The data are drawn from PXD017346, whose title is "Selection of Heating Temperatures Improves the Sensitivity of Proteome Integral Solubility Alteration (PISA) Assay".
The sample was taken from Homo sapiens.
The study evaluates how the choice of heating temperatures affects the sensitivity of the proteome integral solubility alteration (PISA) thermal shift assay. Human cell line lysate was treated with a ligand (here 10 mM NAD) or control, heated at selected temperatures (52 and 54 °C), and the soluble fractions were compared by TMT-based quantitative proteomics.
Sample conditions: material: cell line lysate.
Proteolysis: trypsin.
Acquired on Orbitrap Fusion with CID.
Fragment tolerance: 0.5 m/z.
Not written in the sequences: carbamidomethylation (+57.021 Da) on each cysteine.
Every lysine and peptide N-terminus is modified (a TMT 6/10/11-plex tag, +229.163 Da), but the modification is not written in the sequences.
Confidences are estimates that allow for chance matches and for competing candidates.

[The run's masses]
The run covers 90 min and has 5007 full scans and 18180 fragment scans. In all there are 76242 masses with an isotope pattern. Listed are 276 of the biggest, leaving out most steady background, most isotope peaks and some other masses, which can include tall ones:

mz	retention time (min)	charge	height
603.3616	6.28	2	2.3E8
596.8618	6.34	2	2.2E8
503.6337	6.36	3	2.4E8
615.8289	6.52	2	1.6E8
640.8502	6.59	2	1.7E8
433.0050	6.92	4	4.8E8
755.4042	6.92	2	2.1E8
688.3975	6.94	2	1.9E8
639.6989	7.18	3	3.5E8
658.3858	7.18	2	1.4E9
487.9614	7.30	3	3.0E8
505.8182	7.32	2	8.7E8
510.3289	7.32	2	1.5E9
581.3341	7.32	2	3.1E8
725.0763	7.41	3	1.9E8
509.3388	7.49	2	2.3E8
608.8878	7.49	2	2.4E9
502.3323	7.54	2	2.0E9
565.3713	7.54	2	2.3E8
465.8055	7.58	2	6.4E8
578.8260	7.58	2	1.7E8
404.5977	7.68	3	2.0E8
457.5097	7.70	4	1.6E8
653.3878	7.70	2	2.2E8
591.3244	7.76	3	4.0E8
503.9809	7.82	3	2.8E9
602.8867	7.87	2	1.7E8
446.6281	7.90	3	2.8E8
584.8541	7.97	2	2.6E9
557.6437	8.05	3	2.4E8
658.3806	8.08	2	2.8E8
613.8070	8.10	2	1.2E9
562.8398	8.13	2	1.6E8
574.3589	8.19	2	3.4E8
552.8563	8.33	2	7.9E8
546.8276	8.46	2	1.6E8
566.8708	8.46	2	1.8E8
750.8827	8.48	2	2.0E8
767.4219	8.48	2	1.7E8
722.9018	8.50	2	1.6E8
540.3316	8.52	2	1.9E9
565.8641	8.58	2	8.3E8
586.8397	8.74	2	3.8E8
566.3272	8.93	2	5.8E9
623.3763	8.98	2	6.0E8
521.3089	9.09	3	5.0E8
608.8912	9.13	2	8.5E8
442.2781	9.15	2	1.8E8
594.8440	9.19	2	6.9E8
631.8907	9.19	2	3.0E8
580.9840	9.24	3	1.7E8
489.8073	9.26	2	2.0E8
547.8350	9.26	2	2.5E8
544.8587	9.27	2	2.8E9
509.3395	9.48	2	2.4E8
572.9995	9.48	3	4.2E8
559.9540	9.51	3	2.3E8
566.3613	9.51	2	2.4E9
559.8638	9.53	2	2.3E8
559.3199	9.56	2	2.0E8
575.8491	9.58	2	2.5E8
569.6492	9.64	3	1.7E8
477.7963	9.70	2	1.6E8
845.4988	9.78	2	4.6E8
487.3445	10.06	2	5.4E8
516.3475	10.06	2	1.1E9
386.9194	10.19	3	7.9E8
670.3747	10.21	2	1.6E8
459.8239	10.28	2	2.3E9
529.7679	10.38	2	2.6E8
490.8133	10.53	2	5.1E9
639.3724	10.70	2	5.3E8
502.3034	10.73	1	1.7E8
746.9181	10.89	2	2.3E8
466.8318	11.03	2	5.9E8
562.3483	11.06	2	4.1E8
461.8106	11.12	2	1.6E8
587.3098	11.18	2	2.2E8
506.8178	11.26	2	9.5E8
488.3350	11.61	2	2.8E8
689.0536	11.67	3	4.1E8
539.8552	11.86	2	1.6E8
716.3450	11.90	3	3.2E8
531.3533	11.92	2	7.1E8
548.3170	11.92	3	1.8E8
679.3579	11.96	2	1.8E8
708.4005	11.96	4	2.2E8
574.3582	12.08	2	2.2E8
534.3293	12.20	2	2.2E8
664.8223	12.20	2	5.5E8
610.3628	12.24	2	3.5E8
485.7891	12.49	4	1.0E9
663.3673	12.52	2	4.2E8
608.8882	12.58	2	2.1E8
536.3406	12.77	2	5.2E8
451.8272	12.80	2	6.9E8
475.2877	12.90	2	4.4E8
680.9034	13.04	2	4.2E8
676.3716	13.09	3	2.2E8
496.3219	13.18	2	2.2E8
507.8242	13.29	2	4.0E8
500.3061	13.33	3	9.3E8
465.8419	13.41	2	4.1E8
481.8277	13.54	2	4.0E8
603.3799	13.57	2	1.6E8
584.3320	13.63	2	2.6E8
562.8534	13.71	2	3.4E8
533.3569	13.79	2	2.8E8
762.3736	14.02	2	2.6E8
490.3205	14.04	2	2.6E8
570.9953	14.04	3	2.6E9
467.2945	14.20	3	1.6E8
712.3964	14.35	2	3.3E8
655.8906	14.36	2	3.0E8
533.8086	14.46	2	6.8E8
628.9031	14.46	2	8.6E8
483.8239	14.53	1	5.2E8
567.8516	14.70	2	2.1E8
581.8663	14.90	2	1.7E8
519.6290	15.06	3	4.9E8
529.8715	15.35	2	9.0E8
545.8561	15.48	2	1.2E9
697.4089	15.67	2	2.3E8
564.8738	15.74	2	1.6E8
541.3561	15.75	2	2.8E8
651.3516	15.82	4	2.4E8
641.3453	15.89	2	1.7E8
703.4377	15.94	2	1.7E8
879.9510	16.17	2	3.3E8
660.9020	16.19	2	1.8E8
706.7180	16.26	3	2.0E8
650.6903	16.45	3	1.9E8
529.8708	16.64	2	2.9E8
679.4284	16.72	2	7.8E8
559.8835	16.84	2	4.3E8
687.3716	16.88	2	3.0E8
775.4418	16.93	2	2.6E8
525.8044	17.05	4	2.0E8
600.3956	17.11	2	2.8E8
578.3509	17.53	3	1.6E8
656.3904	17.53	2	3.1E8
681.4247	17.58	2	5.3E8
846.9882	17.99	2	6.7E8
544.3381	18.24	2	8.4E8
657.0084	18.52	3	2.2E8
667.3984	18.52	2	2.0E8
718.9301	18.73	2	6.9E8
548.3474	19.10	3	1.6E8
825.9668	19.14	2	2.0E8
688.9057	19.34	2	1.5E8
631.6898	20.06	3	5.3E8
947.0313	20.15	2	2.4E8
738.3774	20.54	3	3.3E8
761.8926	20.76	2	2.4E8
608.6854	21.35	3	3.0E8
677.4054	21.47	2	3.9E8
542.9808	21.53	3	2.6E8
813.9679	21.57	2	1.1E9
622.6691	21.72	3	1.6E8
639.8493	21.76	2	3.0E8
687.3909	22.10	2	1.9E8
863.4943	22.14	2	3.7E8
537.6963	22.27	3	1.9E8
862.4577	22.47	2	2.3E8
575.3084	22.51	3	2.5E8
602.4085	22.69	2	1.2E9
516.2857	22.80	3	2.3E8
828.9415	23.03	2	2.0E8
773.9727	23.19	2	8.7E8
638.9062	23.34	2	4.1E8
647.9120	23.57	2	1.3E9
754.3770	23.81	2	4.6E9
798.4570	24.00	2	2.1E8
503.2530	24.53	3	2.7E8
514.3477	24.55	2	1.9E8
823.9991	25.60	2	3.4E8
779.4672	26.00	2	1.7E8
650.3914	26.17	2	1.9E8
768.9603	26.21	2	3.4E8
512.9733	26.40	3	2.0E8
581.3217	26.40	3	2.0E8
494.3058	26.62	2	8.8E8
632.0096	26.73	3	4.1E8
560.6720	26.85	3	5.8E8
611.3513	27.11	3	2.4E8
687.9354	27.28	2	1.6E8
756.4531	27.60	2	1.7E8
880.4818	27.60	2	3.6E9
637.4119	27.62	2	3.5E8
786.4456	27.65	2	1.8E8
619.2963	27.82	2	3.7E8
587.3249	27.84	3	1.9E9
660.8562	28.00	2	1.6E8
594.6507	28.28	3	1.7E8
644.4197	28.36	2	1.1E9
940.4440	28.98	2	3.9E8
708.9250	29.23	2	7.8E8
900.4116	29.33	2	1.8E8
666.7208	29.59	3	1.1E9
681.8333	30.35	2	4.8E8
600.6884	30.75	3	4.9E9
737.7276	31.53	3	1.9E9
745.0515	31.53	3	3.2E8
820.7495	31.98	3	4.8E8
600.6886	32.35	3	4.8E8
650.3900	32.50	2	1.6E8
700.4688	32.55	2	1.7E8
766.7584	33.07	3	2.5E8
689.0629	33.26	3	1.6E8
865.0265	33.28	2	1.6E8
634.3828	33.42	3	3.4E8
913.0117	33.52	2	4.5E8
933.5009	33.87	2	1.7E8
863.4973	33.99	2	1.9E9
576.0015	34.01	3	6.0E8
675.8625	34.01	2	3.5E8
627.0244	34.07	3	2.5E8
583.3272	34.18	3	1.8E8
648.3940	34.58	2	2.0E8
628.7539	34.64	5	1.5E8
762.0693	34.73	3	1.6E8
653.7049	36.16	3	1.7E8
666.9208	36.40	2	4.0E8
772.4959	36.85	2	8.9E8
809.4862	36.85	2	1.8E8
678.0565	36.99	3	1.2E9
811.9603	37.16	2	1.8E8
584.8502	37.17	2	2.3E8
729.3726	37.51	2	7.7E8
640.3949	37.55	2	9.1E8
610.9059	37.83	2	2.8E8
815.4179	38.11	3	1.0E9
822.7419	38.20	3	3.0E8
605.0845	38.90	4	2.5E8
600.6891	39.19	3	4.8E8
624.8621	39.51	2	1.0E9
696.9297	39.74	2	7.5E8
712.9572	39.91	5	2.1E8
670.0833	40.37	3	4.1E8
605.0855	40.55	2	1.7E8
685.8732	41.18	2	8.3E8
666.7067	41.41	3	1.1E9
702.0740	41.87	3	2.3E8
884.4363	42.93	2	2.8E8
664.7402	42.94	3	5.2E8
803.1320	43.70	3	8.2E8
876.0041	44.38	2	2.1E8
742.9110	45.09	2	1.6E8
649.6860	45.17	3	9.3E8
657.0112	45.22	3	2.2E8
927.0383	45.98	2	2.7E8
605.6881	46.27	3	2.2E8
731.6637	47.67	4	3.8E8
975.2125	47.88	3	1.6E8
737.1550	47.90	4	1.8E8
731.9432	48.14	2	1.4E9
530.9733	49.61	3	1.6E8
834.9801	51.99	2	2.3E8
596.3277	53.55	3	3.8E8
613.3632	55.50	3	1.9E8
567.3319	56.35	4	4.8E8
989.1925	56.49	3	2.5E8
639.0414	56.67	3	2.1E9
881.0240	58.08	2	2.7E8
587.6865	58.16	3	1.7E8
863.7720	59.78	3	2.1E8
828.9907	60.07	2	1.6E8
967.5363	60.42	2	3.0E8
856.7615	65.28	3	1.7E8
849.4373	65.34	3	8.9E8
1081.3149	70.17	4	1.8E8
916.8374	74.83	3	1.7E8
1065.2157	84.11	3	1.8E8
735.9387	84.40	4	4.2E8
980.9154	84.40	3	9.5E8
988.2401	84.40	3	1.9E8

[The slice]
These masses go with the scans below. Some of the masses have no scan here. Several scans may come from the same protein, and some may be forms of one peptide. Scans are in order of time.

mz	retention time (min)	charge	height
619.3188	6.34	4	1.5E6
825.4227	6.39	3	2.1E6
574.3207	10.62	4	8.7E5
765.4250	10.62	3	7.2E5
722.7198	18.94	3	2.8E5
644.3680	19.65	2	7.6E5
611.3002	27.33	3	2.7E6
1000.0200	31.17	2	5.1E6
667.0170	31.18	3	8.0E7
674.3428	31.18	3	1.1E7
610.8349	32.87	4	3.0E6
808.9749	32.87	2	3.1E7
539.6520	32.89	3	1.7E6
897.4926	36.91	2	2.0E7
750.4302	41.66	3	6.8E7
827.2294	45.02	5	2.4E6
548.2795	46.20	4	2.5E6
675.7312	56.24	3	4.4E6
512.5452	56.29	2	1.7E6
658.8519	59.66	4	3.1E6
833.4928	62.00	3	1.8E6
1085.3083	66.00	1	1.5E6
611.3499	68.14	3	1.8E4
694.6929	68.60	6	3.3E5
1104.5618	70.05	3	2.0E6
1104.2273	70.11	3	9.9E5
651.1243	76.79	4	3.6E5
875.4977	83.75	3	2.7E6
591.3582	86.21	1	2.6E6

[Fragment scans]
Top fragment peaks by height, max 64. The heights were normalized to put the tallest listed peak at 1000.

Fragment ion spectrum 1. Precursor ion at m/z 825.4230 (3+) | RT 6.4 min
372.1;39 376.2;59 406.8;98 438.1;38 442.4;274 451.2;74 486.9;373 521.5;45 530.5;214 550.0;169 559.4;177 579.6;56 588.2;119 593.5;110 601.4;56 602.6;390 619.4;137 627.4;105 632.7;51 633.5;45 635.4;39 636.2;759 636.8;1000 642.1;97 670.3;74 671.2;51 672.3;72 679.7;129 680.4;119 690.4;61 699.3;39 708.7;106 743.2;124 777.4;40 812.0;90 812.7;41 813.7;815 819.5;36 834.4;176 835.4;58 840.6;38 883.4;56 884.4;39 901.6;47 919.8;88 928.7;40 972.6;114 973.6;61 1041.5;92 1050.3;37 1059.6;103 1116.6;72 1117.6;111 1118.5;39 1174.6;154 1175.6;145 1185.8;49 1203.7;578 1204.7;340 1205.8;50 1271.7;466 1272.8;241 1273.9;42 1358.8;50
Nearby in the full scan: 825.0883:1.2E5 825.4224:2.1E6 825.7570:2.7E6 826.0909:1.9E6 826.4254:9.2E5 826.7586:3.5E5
Ranked matches:
  AASAAAASAASGSPGPGEGSAGGEK	0.99
Fragment annotation:
372.1 b2
376.2 y1
486.9 b10²⁺
530.5 b4 or b11²⁺
550.0 b12-H2O²⁺
593.5 b13-H2O²⁺
602.6 b13²⁺
619.4 y4
627.4 y12-H2O²⁺
636.8 y12²⁺
642.1 b14-H2O²⁺
679.7 y13²⁺ or b15²⁺
690.4 y5
708.7 y14²⁺
777.4 y6
812.0 b18-H2O²⁺
819.5 prec-H2O³⁺
834.4 y7
835.4 y7+i
840.6 b19-H2O²⁺
901.6 b9
972.6 b10
973.6 b10+i
1059.6 b11
1116.6 b12
1117.6 y10
1118.5 y10+i
1174.6 y11
1203.7 b13
1204.7 b13+i
1271.7 y12
1272.8 y12+i
1358.8 y13

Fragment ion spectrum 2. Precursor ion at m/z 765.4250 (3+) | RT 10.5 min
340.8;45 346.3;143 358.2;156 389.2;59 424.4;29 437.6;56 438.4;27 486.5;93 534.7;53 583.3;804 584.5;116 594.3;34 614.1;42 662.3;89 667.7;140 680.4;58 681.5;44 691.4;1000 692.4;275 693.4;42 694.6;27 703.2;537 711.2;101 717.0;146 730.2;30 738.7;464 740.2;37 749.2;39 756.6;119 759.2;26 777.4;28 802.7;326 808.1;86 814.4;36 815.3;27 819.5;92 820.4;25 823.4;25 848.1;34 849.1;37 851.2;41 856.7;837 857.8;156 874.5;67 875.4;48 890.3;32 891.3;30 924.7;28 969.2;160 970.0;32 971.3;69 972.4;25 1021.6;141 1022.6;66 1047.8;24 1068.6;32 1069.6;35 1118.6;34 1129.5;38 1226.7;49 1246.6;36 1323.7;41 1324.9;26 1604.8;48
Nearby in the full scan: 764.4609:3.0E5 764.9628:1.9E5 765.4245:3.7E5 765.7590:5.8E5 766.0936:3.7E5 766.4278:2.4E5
Ranked matches:
  QPQPPPPPPPAAAQPPPGAPR	0.99
Fragment annotation:
346.3 y7²⁺
358.2 b1
486.5 b7²⁺
583.3 b3
584.5 b3+i
594.3 y6
614.1 y13²⁺
662.3 y14²⁺ or b4-H2O
667.7 b11²⁺
680.4 b4
691.4 y7
692.4 y7+i
703.2 b12²⁺
711.2 y15²⁺
738.7 b13²⁺
777.4 b5
802.7 b14²⁺
808.1 y17²⁺
819.5 y8
820.4 y8+i
856.7 y18²⁺
874.5 b6
875.4 b6+i
969.2 y20²⁺
1068.6 b8
1129.5 y12
1226.7 y13
1323.7 y14
1324.9 y14+i

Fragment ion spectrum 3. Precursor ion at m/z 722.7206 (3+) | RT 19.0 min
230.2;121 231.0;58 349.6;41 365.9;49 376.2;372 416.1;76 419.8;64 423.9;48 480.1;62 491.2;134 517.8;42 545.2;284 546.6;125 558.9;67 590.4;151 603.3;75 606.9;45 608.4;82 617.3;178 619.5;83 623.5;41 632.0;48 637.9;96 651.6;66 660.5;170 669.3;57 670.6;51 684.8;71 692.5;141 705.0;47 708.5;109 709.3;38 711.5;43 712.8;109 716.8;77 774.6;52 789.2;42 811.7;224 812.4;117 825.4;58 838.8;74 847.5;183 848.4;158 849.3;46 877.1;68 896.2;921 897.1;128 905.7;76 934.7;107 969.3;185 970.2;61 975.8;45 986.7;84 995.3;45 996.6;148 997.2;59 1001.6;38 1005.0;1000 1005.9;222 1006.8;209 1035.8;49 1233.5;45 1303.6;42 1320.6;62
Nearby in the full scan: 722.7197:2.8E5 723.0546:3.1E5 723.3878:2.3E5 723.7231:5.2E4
Ranked matches:
  SVEGRPMFVSPCVDK	0.99
Fragment annotation:
376.2 y1
416.1 b2
491.2 y2
545.2 b3
590.4 y3
617.3 b9²⁺ or y14³⁺
660.5 b10²⁺
705.0 y10²⁺
789.2 b12²⁺
811.7 y12²⁺
847.5 y5
896.2 b14²⁺
934.7 y6
986.7 b7

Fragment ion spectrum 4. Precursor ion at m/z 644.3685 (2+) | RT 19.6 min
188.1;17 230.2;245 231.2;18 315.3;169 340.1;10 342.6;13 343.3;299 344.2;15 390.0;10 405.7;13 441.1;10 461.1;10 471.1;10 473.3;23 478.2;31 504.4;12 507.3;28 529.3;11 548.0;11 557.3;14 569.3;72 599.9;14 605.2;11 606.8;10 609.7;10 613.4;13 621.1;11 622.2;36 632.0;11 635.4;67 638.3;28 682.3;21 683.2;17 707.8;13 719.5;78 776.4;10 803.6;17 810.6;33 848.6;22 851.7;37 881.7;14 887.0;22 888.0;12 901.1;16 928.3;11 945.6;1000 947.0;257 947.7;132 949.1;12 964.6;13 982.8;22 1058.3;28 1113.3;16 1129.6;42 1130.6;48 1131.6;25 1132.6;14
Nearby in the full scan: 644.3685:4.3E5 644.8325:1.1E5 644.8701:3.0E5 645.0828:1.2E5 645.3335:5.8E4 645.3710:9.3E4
Ranked matches:
  IPEIQATMR	0.99
Fragment annotation:
315.3 a1
343.3 b1
473.3 y8²⁺
478.2 y4
569.3 b3
635.4 prec-H2O²⁺
682.3 b4
719.5 y6
810.6 b5
848.6 y7
945.6 y8
982.8 b7

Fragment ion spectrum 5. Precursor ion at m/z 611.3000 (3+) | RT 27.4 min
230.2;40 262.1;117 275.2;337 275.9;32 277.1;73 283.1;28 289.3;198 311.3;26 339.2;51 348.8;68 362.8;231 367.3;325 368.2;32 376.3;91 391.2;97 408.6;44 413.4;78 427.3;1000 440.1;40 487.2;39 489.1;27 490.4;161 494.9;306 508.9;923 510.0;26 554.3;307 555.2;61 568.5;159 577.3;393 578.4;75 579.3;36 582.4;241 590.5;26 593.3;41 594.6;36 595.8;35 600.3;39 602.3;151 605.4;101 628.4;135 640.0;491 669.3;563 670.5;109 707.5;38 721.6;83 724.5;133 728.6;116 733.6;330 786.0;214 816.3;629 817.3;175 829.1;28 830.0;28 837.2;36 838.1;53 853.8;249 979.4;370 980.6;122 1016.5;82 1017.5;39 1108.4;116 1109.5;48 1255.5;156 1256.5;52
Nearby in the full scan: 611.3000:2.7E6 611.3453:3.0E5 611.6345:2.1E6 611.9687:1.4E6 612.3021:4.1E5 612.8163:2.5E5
Ranked matches:
  HPLFEYFDYESR	0.99
Fragment annotation:
262.1 y2
289.3 b3²⁺
339.2 a1
362.8 b4²⁺
367.3 b1
368.2 b1+i
391.2 y3
408.6 y6²⁺
427.3 b5²⁺
490.4 y7²⁺
508.9 b6²⁺
554.3 y4
555.2 y4+i
577.3 b3
578.4 b3+i
582.4 b7²⁺
605.4 prec-H2O³⁺
628.4 y9²⁺
640.0 b8²⁺
669.3 y5
721.6 b9²⁺
724.5 b4
733.6 y11²⁺
786.0 b10²⁺
816.3 y6
817.3 y6+i
979.4 y7
980.6 y7+i
1016.5 b6
1017.5 b6+i
1108.4 y8
1109.5 y8+i
1255.5 y9
1256.5 y9+i

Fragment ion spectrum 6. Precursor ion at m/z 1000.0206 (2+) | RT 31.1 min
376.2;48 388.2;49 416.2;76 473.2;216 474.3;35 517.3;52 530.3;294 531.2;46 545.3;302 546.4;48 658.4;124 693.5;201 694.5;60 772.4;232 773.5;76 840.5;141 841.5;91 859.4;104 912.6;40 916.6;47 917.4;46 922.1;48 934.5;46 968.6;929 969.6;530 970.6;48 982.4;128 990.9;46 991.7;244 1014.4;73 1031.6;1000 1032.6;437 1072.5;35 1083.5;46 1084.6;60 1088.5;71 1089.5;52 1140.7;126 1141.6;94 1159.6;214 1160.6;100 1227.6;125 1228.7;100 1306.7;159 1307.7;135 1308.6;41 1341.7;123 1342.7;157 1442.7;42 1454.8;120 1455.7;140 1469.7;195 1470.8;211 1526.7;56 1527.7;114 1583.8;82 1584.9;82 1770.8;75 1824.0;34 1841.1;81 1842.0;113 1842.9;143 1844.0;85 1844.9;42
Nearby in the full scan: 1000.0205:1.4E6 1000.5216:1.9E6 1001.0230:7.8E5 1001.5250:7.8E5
Ranked matches:
  WELNSGDGAFYGPK	0.99
Fragment annotation:
376.2 y1
388.2 a1
416.2 b1
473.2 y2
474.3 y2+i
517.3 a2
530.3 y3
531.2 y3+i
545.3 b2
546.4 b2+i
658.4 b3
693.5 y4
694.5 y4+i
772.4 b4
773.5 b4+i
840.5 y5
859.4 b5
916.6 b6
968.6 y7
969.6 y7+i
990.9 prec-H2O²⁺
1014.4 b7-NH3
1031.6 b7
1032.6 b7+i
1083.5 y8
1088.5 b8
1089.5 b8+i
1140.7 y9
1159.6 b9
1160.6 b9+i
1227.6 y10
1228.7 y10+i
1306.7 b10
1307.7 b10+i
1341.7 y11
1454.8 y12
1469.7 b11
1470.8 b11+i
1526.7 b12
1583.8 y13
1584.9 y13+i

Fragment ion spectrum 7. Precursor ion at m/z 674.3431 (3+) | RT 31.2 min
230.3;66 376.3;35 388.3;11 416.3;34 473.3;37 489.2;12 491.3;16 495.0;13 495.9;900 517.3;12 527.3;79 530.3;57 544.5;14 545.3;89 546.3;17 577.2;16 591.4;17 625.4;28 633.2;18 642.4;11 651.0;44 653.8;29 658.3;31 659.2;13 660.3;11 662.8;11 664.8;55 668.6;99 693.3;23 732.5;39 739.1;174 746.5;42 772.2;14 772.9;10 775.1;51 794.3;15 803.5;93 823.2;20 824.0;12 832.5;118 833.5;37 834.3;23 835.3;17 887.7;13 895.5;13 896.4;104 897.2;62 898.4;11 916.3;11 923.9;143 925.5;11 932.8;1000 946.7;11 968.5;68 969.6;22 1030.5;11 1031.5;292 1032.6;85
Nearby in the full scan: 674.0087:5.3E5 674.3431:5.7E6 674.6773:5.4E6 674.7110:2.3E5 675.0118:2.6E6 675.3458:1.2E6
Compared with scan 6, this peptide measures about 21.98 Da heavier. Shared peaks include scan 6's b1, b2, b3, y1, y2, y3, y4 and y7.
Ranked matches:
  WELNSGDGAFYGPK, carrying a sodium ion in place of a proton (+21.982 Da) at an undetermined site	0.90
Fragment annotation:
376.3 y1
416.3 b1
473.3 y2
530.3 y3
545.3 b2
546.3 b2+i
625.4 y10²⁺
658.3 b3
659.2 b3+i
664.8 b10²⁺
668.6 prec-H2O³⁺
693.3 y4
739.1 y12²⁺
746.5 b11²⁺
803.5 y13²⁺
968.5 y7
969.6 y7+i

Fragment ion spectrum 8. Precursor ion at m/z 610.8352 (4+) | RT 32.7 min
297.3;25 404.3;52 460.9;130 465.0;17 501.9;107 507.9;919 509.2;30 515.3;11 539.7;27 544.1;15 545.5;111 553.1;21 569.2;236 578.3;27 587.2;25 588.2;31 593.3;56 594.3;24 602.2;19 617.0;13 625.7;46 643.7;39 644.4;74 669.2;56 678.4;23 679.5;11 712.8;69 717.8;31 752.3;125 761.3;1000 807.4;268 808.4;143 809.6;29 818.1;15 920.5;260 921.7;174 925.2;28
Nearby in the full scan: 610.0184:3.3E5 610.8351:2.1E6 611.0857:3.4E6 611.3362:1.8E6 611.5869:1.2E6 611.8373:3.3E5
Ranked matches:
  LDGYELPSSLPPHLVPPSHR	0.99
Fragment annotation:
297.3 y5²⁺
460.9 b6²⁺
501.9 y14-H2O³⁺
507.9 y14³⁺
515.3 b3
545.5 y15³⁺
569.2 y10²⁺
593.3 y5
594.3 y5+i
625.7 y11²⁺
678.4 b4
679.5 b4+i
752.3 y14-H2O²⁺ or y14-NH3²⁺
761.3 y14²⁺
807.4 b5
808.4 b5+i
920.5 b6

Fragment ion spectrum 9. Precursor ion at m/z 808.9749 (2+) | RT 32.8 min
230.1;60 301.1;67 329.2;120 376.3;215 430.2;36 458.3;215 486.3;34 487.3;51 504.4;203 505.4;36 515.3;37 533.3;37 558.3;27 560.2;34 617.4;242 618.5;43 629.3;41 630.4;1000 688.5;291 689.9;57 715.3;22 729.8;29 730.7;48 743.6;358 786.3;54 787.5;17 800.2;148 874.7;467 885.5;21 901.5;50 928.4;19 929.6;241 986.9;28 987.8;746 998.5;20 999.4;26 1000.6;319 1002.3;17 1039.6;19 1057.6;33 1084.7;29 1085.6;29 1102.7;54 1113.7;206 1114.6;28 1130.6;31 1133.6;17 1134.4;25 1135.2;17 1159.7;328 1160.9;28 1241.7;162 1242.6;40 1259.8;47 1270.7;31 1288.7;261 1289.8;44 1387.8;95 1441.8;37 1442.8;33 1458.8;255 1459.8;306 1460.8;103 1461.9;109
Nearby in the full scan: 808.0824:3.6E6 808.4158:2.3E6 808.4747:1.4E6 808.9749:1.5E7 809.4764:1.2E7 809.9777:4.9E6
Ranked matches:
  VEGDIWALQK	0.99
Fragment annotation:
329.2 b1
376.3 y1
430.2 a2
458.3 b2
504.4 y2
505.4 y2+i
515.3 b3
617.4 y3
618.5 y3+i
630.4 b4
688.5 y4
743.6 b5
800.2 prec-H2O²⁺
874.7 y5
901.5 a6
929.6 b6
987.8 y6
1000.6 b7
1084.7 y7-H2O
1102.7 y7
1113.7 b8
1114.6 b8+i
1159.7 y8
1160.9 y8+i
1241.7 b9
1242.6 b9+i
1270.7 y9-H2O
1288.7 y9
1289.8 y9+i

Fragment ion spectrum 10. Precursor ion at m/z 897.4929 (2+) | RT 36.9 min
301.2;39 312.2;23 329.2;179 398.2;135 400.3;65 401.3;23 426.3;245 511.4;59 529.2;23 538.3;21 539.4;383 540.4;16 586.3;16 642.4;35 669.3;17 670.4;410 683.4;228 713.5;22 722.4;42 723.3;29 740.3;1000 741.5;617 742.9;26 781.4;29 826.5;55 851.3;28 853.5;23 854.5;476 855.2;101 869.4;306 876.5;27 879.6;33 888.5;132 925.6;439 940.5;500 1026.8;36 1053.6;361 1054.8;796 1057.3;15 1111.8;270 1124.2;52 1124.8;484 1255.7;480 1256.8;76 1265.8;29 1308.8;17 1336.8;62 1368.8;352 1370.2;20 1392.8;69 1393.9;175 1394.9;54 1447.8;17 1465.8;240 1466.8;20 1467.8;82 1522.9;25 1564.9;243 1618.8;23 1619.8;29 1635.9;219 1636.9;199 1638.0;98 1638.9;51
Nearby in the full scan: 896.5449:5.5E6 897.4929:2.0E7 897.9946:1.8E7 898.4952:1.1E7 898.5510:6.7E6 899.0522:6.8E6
Ranked matches:
  PVLMALAEGPGAEGPR	0.99
Fragment annotation:
312.2 y3-NH3
329.2 y3
398.2 a2
426.3 b2
529.2 y5
539.4 b3
540.4 b3+i
586.3 y6
642.4 a4
670.4 b4
683.4 y7
713.5 a5
722.4 y8-H2O
740.3 y8
826.5 a6
851.3 y9-H2O
854.5 b6
869.4 y9
888.5 prec-H2O²⁺
925.6 b7
940.5 y10
1053.6 y11
1054.8 b8
1111.8 b9
1124.8 y12
1255.7 y13
1256.8 y13+i
1265.8 b11
1336.8 b12
1368.8 y14
1447.8 b13-H2O
1465.8 b13
1466.8 b13+i
1467.8 y15
1522.9 b14
1619.8 b15

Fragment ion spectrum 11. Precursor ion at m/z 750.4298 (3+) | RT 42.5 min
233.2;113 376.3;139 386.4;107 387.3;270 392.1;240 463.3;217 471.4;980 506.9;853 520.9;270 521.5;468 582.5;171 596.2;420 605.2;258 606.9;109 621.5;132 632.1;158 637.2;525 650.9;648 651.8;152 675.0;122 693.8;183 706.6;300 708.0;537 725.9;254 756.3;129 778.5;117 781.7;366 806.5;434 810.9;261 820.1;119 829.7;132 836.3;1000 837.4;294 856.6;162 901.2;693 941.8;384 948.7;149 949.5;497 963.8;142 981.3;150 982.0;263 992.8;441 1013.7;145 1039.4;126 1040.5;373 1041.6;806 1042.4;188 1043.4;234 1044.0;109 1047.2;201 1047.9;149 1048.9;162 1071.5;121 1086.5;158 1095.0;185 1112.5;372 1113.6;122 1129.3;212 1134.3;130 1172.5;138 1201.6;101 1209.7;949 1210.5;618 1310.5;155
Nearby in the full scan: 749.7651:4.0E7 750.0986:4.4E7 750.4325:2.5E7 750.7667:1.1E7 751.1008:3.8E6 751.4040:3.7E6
Ranked matches:
  RVGVWNVPYISQAYVIR	0.99
Fragment annotation:
386.4 b1
387.3 y3
471.4 b6²⁺
520.9 b7²⁺
605.2 y10²⁺
621.5 y5
650.9 b9²⁺
836.3 y7
837.4 y7+i
949.5 y8
982.0 b15²⁺
1040.5 b7
1112.5 y9
1113.6 y9+i
1209.7 y10
1210.5 y10+i

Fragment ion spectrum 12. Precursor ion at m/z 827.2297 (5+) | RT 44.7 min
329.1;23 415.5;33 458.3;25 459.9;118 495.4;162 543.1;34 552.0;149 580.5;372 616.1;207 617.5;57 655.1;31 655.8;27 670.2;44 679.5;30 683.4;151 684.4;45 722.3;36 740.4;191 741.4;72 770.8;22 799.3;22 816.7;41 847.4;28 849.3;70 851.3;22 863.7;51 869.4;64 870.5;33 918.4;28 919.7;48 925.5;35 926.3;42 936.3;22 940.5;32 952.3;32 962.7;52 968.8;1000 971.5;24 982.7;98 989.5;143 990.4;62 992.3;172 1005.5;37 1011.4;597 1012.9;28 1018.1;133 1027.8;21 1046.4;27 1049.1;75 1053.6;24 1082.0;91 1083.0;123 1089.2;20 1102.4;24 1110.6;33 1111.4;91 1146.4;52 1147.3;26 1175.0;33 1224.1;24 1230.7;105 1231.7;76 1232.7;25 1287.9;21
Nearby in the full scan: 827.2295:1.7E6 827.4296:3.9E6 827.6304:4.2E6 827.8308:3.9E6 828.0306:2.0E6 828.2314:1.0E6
Compared with scan 10, this peptide measures about 2338.14 Da heavier. The peaks in common include that scan's y3, y7, y8, y9, y10 and y11.
Ranked matches:
  EEETEAAIGAPPTATEGPETKPVLMALAEGPGAEGPR	0.90
Fragment annotation:
329.1 y3
458.3 y4
459.9 b6²⁺
495.4 b7²⁺
552.0 b8²⁺
580.5 b9²⁺
616.1 b10²⁺
683.4 y7
684.4 y7+i
740.4 y8
741.4 y8+i
847.4 b5
869.4 y9
870.5 y9+i
918.4 b6
940.5 y10
971.5 b7-H2O
989.5 b7
990.4 b7+i
1053.6 y11
1230.7 b10
1231.7 b10+i

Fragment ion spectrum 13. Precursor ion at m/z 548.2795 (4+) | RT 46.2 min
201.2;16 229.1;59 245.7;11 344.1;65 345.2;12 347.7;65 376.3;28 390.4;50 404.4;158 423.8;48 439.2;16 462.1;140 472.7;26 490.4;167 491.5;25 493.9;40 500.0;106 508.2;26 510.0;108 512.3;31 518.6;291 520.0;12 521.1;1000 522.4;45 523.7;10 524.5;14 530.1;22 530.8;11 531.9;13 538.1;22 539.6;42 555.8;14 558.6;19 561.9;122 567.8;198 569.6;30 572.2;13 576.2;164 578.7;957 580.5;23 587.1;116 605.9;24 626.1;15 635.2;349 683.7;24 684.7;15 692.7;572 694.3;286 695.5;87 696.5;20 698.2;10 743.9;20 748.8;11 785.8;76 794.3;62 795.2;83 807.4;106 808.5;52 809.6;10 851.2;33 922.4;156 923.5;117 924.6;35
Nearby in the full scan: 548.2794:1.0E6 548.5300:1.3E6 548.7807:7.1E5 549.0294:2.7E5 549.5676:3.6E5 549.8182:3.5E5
Ranked matches:
  FMADIDLDPGCTLNK, carrying a sodium ion in place of a proton (+21.982 Da) at an undetermined site	0.90
Fragment annotation:
376.3 y1
404.4 b5²⁺
490.4 y2
491.5 y2+i
508.2 b2
510.0 y7²⁺
518.6 b7²⁺
578.7 y8²⁺
587.1 b8²⁺
635.2 y9²⁺ or b9²⁺
692.7 y10²⁺
694.3 b4
695.5 b4+i
794.3 b12²⁺
807.4 b5
808.5 b5+i
922.4 b6
923.5 b6+i

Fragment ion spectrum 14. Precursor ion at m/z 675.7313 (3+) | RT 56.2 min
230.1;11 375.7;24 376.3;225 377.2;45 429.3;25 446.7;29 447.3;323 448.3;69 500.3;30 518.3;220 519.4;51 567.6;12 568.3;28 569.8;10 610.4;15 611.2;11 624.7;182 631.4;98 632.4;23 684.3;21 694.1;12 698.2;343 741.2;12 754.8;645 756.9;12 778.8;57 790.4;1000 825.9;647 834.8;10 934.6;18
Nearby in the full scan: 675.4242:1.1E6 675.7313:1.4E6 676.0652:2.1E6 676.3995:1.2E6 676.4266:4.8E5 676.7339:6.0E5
Ranked matches:
  HLVDPIDDLFLAAK	0.99
Fragment annotation:
376.3 y1
377.2 y1+i
429.3 y2-H2O
447.3 y2
448.3 y2+i
500.3 y3-H2O
518.3 y3
519.4 y3+i
568.3 b8²⁺
624.7 b9²⁺
631.4 y4
632.4 y4+i
698.2 b10²⁺
754.8 b11²⁺
790.4 b12²⁺
825.9 b13²⁺

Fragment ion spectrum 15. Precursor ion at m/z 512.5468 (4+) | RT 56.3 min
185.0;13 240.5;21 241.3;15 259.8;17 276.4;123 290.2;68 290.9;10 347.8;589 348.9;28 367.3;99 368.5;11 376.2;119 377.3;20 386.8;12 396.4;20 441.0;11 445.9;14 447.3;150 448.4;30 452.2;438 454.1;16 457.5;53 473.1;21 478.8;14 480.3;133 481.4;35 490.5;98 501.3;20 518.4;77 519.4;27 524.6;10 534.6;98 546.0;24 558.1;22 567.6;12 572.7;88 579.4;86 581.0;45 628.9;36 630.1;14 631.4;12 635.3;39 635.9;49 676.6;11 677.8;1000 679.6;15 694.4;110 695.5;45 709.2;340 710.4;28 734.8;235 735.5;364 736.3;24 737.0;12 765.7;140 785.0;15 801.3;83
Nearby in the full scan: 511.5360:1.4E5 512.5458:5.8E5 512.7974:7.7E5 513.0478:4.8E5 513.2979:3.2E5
Compared with scan 14, the neutral mass is about 21.99 Da heavier. Recurring here: that scan's y1, y2 and y3. Shifted by that mass, divided by the ion's charge: that scan's b9²⁺ to 635.3, b10²⁺ to 709.2, b11²⁺ to 765.7, b12²⁺ to 801.3.
Ranked matches:
  HLVDPIDDLFLAAK plus a sodium ion in place of a proton (+21.982 Da), site not determined	0.90
Fragment annotation:
290.2 b3²⁺
347.8 b4²⁺
367.3 b1
376.2 y1
377.3 y1+i
396.4 b5²⁺
447.3 y2
448.4 y2+i
480.3 b2
481.4 b2+i
518.4 y3
519.4 y3+i
572.7 y8²⁺
579.4 b3
628.9 y9²⁺
635.3 b9²⁺
677.8 y10²⁺
694.4 b4
695.5 b4+i
709.2 b10²⁺
734.8 y11²⁺
765.7 b11²⁺
801.3 b12²⁺

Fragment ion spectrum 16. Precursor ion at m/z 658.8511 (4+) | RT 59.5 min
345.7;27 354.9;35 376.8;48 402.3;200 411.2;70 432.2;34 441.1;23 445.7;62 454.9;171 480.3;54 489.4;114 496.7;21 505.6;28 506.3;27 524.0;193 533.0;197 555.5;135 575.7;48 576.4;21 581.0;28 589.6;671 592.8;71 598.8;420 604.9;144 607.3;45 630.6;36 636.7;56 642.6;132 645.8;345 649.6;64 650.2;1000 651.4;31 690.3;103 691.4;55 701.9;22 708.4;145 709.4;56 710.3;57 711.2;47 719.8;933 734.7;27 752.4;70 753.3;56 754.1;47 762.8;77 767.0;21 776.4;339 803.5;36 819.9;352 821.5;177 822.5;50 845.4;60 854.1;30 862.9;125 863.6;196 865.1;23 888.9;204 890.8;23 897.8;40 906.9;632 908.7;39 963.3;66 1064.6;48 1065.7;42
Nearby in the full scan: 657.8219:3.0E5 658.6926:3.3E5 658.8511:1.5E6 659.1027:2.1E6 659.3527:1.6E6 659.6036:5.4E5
Ranked matches:
  VDYTLSSSLLQSVEEPMVHLR	0.99
Fragment annotation:
454.9 b6²⁺
555.5 y9²⁺
598.8 y10²⁺
604.9 y16³⁺
607.3 b3
642.6 y17³⁺
645.8 b10-H2O²⁺
690.3 b4-H2O
691.4 b4-H2O+i
708.4 b4
709.4 b4+i
719.8 y12²⁺
752.4 y6
776.4 y13²⁺
819.9 y14²⁺
821.5 b5
822.5 b5+i
862.9 y15²⁺
906.9 y16²⁺
1064.6 b8-H2O

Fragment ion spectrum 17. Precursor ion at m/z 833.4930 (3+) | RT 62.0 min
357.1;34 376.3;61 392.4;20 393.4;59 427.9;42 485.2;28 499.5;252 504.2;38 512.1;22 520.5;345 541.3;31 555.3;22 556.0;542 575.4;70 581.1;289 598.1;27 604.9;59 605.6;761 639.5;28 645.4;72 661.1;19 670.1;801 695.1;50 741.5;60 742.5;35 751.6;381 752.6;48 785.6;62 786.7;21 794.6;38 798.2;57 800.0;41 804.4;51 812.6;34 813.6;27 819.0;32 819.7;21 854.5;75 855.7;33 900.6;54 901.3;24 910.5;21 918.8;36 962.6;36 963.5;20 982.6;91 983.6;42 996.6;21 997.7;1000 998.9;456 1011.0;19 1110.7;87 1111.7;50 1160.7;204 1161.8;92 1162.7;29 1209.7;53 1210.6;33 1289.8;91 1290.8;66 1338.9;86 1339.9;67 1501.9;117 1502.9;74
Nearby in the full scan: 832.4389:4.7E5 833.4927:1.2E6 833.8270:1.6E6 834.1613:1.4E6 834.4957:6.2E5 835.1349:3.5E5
Ranked matches:
  VLVTVIQGAVEYPDPIAQK	0.99
Fragment annotation:
376.3 y1
393.4 y5²⁺
499.5 y7²⁺
520.5 b8²⁺
556.0 b9²⁺
575.4 y3
581.1 y8²⁺
605.6 b10²⁺
645.4 y9²⁺
670.1 b11²⁺
695.1 y10²⁺
741.5 b5
751.6 b12²⁺
785.6 y5
786.7 y5+i
800.0 b13²⁺
854.5 b6
855.7 b6+i
900.6 y6
962.6 b16²⁺
982.6 b7
983.6 b7+i
997.7 y7
1110.7 b9
1111.7 b9+i
1160.7 y8
1161.8 y8+i
1209.7 b10
1210.6 b10+i
1289.8 y9
1290.8 y9+i
1338.9 b11
1339.9 b11+i
1501.9 b12
1502.9 b12+i

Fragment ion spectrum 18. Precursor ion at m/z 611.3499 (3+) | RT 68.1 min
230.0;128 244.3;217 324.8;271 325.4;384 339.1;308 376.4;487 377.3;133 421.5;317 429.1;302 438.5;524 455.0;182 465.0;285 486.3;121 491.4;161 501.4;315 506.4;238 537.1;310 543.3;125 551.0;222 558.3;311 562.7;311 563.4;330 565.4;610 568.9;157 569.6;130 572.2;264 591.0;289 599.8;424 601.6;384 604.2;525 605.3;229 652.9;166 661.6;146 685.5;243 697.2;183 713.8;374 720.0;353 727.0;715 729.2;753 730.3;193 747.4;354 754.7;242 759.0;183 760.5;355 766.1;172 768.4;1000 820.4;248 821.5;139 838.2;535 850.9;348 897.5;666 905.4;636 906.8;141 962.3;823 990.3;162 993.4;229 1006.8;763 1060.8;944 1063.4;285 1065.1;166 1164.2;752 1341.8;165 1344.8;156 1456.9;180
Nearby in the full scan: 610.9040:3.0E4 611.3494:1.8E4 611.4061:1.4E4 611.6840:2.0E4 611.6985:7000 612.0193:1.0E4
Ranked matches: unidentified

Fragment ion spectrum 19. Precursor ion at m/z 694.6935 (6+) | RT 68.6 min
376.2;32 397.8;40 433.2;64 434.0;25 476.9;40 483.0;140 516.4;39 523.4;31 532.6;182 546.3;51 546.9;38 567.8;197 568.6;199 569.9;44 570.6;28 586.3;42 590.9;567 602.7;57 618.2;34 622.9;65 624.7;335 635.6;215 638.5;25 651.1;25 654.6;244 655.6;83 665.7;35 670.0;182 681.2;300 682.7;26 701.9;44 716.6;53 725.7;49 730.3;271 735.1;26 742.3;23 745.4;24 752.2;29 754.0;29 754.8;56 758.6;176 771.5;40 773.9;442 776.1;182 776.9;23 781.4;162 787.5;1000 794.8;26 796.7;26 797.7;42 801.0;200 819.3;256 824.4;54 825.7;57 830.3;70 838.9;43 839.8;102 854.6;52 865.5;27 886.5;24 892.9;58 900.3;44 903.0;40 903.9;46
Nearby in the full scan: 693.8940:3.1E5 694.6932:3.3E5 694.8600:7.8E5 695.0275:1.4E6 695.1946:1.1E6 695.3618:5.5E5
Ranked matches:
  LPQPEAVVALLQGMQPDGEGPVAPGGWHNGPHAPWAPR	0.90
Fragment annotation:
483.0 b7²⁺
532.6 b8²⁺
654.6 y19³⁺
681.2 b11²⁺
787.5 y23³⁺
865.5 b6

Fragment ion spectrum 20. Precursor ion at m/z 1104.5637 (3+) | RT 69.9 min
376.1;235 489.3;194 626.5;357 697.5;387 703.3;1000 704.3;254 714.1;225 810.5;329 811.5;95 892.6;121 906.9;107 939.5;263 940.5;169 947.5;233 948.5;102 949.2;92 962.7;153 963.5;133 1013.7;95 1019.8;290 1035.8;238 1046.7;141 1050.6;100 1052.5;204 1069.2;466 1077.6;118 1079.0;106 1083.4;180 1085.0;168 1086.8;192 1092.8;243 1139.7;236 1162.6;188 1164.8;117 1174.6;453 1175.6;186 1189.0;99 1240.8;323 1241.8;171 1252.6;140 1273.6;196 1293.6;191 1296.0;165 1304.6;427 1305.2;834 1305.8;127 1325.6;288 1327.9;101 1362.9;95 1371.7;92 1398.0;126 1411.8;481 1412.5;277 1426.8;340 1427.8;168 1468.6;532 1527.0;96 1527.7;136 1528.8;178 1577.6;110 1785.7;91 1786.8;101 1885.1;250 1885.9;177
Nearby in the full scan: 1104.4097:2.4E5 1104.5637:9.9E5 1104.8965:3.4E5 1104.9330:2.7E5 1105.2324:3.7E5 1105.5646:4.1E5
Ranked matches:
  MNLDPFSQYSDEEVWTSLELAHLK picked at isotope +1	0.99
Fragment annotation:
376.1 y1
489.3 y2
626.5 y3
697.5 y4
703.3 b4
704.3 b4+i
714.1 y10²⁺
810.5 y5
811.5 y5+i
892.6 y13²⁺
939.5 y6
940.5 y6+i
947.5 b6
948.5 b6+i
1052.5 y7
1077.6 b16-H2O²⁺
1086.8 b16²⁺
1139.7 y8
1162.6 b8
1240.8 y9
1241.8 y9+i
1304.6 y20²⁺
1325.6 b9
1411.8 b22²⁺
1426.8 y10
1427.8 y10+i
1468.6 b23²⁺
1527.7 b11
1785.7 b13
1786.8 b13+i

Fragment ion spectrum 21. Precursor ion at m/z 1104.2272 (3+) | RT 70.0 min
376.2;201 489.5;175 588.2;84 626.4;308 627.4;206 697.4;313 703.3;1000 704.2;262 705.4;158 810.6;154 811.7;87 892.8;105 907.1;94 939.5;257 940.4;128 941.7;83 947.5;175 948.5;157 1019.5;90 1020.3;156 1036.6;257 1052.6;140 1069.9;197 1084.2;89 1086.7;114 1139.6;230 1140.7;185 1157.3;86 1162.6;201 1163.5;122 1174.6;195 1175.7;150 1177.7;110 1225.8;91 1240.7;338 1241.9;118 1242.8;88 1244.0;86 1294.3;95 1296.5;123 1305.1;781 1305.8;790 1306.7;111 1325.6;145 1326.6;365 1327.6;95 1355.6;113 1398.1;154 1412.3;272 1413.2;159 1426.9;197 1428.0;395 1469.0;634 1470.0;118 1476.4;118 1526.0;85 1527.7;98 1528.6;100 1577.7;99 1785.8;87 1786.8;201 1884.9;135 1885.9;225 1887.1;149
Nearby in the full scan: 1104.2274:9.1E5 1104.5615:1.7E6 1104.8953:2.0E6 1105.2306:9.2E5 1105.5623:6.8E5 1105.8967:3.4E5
Ranked matches:
  MNLDPFSQYSDEEVWTSLELAHLK	0.99
Fragment annotation:
376.2 y1
588.2 b3
626.4 y3
697.4 y4
703.3 b4
704.2 b4+i
810.6 y5
811.7 y5+i
892.8 y13²⁺
939.5 y6
940.4 y6+i
947.5 b6
1052.6 y7
1086.7 b16²⁺
1139.6 y8
1140.7 y8+i
1162.6 b8
1163.5 b8+i
1177.7 b18-H2O²⁺
1240.7 y9
1241.9 y9+i
1305.1 y20²⁺
1325.6 b9
1426.9 y10
1527.7 b11
1528.6 b11+i
1785.8 b13
1884.9 b14

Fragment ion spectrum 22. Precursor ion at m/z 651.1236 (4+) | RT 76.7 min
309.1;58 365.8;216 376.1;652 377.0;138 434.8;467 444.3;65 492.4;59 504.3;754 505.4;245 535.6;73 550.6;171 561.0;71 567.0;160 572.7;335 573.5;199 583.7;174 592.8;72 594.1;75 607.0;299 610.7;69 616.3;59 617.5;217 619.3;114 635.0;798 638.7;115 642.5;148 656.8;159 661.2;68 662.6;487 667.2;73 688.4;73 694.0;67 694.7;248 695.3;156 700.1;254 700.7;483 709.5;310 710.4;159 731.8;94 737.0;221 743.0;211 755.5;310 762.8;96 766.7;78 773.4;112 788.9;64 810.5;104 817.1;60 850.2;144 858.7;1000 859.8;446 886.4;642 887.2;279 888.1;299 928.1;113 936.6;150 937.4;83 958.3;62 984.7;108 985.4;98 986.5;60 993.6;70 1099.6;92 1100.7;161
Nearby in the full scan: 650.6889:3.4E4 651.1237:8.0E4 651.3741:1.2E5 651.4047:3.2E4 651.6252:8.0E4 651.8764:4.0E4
Ranked matches:
  LDDLSLPSNPFLCGILIQK	0.99
Fragment annotation:
309.1 y3²⁺
365.8 y4²⁺
376.1 y1
377.0 y1+i
504.3 y2
505.4 y2+i
592.8 b9²⁺
617.5 y3
661.2 y9²⁺
709.5 y10²⁺
755.5 b5-H2O
766.7 y11²⁺
773.4 b5
858.7 y13²⁺
886.4 b6
936.6 b15²⁺

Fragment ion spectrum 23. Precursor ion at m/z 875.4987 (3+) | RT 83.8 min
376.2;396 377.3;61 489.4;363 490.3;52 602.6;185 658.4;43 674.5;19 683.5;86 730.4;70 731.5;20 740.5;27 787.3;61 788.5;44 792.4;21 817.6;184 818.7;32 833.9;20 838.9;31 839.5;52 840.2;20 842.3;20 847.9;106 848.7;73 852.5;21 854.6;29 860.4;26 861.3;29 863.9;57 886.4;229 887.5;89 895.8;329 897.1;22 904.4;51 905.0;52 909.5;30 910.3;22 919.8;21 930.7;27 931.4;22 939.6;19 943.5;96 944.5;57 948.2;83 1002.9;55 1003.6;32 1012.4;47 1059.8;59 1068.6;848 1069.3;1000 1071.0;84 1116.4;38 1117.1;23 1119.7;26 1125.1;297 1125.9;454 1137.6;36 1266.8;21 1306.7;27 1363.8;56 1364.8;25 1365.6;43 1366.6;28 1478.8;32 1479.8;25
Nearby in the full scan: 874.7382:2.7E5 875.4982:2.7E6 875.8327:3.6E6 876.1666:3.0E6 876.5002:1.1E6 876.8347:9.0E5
Ranked matches:
  EEGLEVGPPEVLDTLSQLLK	0.99
Fragment annotation:
376.2 y1
377.3 y1+i
489.4 y2
490.3 y2+i
658.4 b4
683.5 b11²⁺
730.4 y4
731.5 y4+i
787.3 b5
817.6 y5
818.7 y5+i
838.9 b14-H2O²⁺
847.9 b14²⁺
886.4 b6
887.5 b6+i
895.8 b15-H2O²⁺
930.7 y6
943.5 b7
944.5 b7+i
948.2 b16²⁺
1068.6 b18²⁺
1069.3 y18²⁺
1137.6 b9
1266.8 b10
1365.6 b11
1366.6 b11+i
1478.8 b12
1479.8 b12+i

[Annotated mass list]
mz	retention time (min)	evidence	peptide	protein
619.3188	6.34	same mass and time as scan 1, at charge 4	AASAAAASAASGSPGPGEGSAGGEK	TRIM28
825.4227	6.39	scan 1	AASAAAASAASGSPGPGEGSAGGEK	TRIM28
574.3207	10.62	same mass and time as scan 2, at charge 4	QPQPPPPPPPAAAQPPPGAPR	STRIP1
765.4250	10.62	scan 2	QPQPPPPPPPAAAQPPPGAPR	STRIP1
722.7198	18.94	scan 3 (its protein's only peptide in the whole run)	SVEGRPMFVSPCVDK	SART3 (rests on one peptide)
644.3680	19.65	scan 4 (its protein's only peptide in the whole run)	IPEIQATMR	CHMP3 (rests on one peptide)
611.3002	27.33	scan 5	HPLFEYFDYESR	VPS35
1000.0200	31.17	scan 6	WELNSGDGAFYGPK	TARS1
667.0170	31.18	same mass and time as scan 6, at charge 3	WELNSGDGAFYGPK	TARS1
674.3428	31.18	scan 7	WELNSGDGAFYGPK plus a sodium ion in place of a proton (+21.982 Da), site not determined	TARS1
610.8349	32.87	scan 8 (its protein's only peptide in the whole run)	LDGYELPSSLPPHLVPPSHR	EHD4 (rests on one peptide)
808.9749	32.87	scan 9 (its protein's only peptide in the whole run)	VEGDIWALQK	MRPL49 (rests on one peptide)
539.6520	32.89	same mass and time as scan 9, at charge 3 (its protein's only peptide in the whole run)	VEGDIWALQK	MRPL49 (rests on one peptide)
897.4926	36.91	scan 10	PVLMALAEGPGAEGPR	TRIM28
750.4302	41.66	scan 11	RVGVWNVPYISQAYVIR	PLOD3
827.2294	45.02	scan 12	EEETEAAIGAPPTATEGPETKPVLMALAEGPGAEGPR	TRIM28
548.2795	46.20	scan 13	FMADIDLDPGCTLNK plus a sodium ion in place of a proton (+21.982 Da), site not determined	TARS1
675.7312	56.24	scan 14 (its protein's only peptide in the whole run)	HLVDPIDDLFLAAK	DGLUCY (rests on one peptide)
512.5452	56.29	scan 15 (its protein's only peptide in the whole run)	HLVDPIDDLFLAAK with a sodium ion in place of a proton (+21.982 Da); the site is not settled	DGLUCY (rests on one peptide)
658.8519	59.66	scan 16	VDYTLSSSLLQSVEEPMVHLR	COMMD4
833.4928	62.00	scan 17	VLVTVIQGAVEYPDPIAQK	XPOT
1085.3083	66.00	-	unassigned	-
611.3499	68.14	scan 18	unassigned	-
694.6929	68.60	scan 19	LPQPEAVVALLQGMQPDGEGPVAPGGWHNGPHAPWAPR	SCRIB
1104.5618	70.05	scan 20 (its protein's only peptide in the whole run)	MNLDPFSQYSDEEVWTSLELAHLK picked at isotope +1	ABCC1 (rests on one peptide)
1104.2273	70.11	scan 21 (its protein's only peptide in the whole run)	MNLDPFSQYSDEEVWTSLELAHLK	ABCC1 (rests on one peptide)
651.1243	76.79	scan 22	LDDLSLPSNPFLCGILIQK	ZFYVE16
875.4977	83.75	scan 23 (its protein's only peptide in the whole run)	EEGLEVGPPEVLDTLSQLLK	MYO9B (rests on one peptide)
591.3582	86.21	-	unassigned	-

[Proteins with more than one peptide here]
- Scans 1, 10 and 12: 3 peptides of Transcription intermediary factor 1-beta (TRIM28, Q13263). These scans cover residues 7-31 and 555-591 of its 835 residues.
- Scans 6, 7 and 13: 2 peptides of Threonine--tRNA ligase 1, cytoplasmic (TARS1, P26639). These scans cover residues 530-543 and 646-660 of its 723 residues.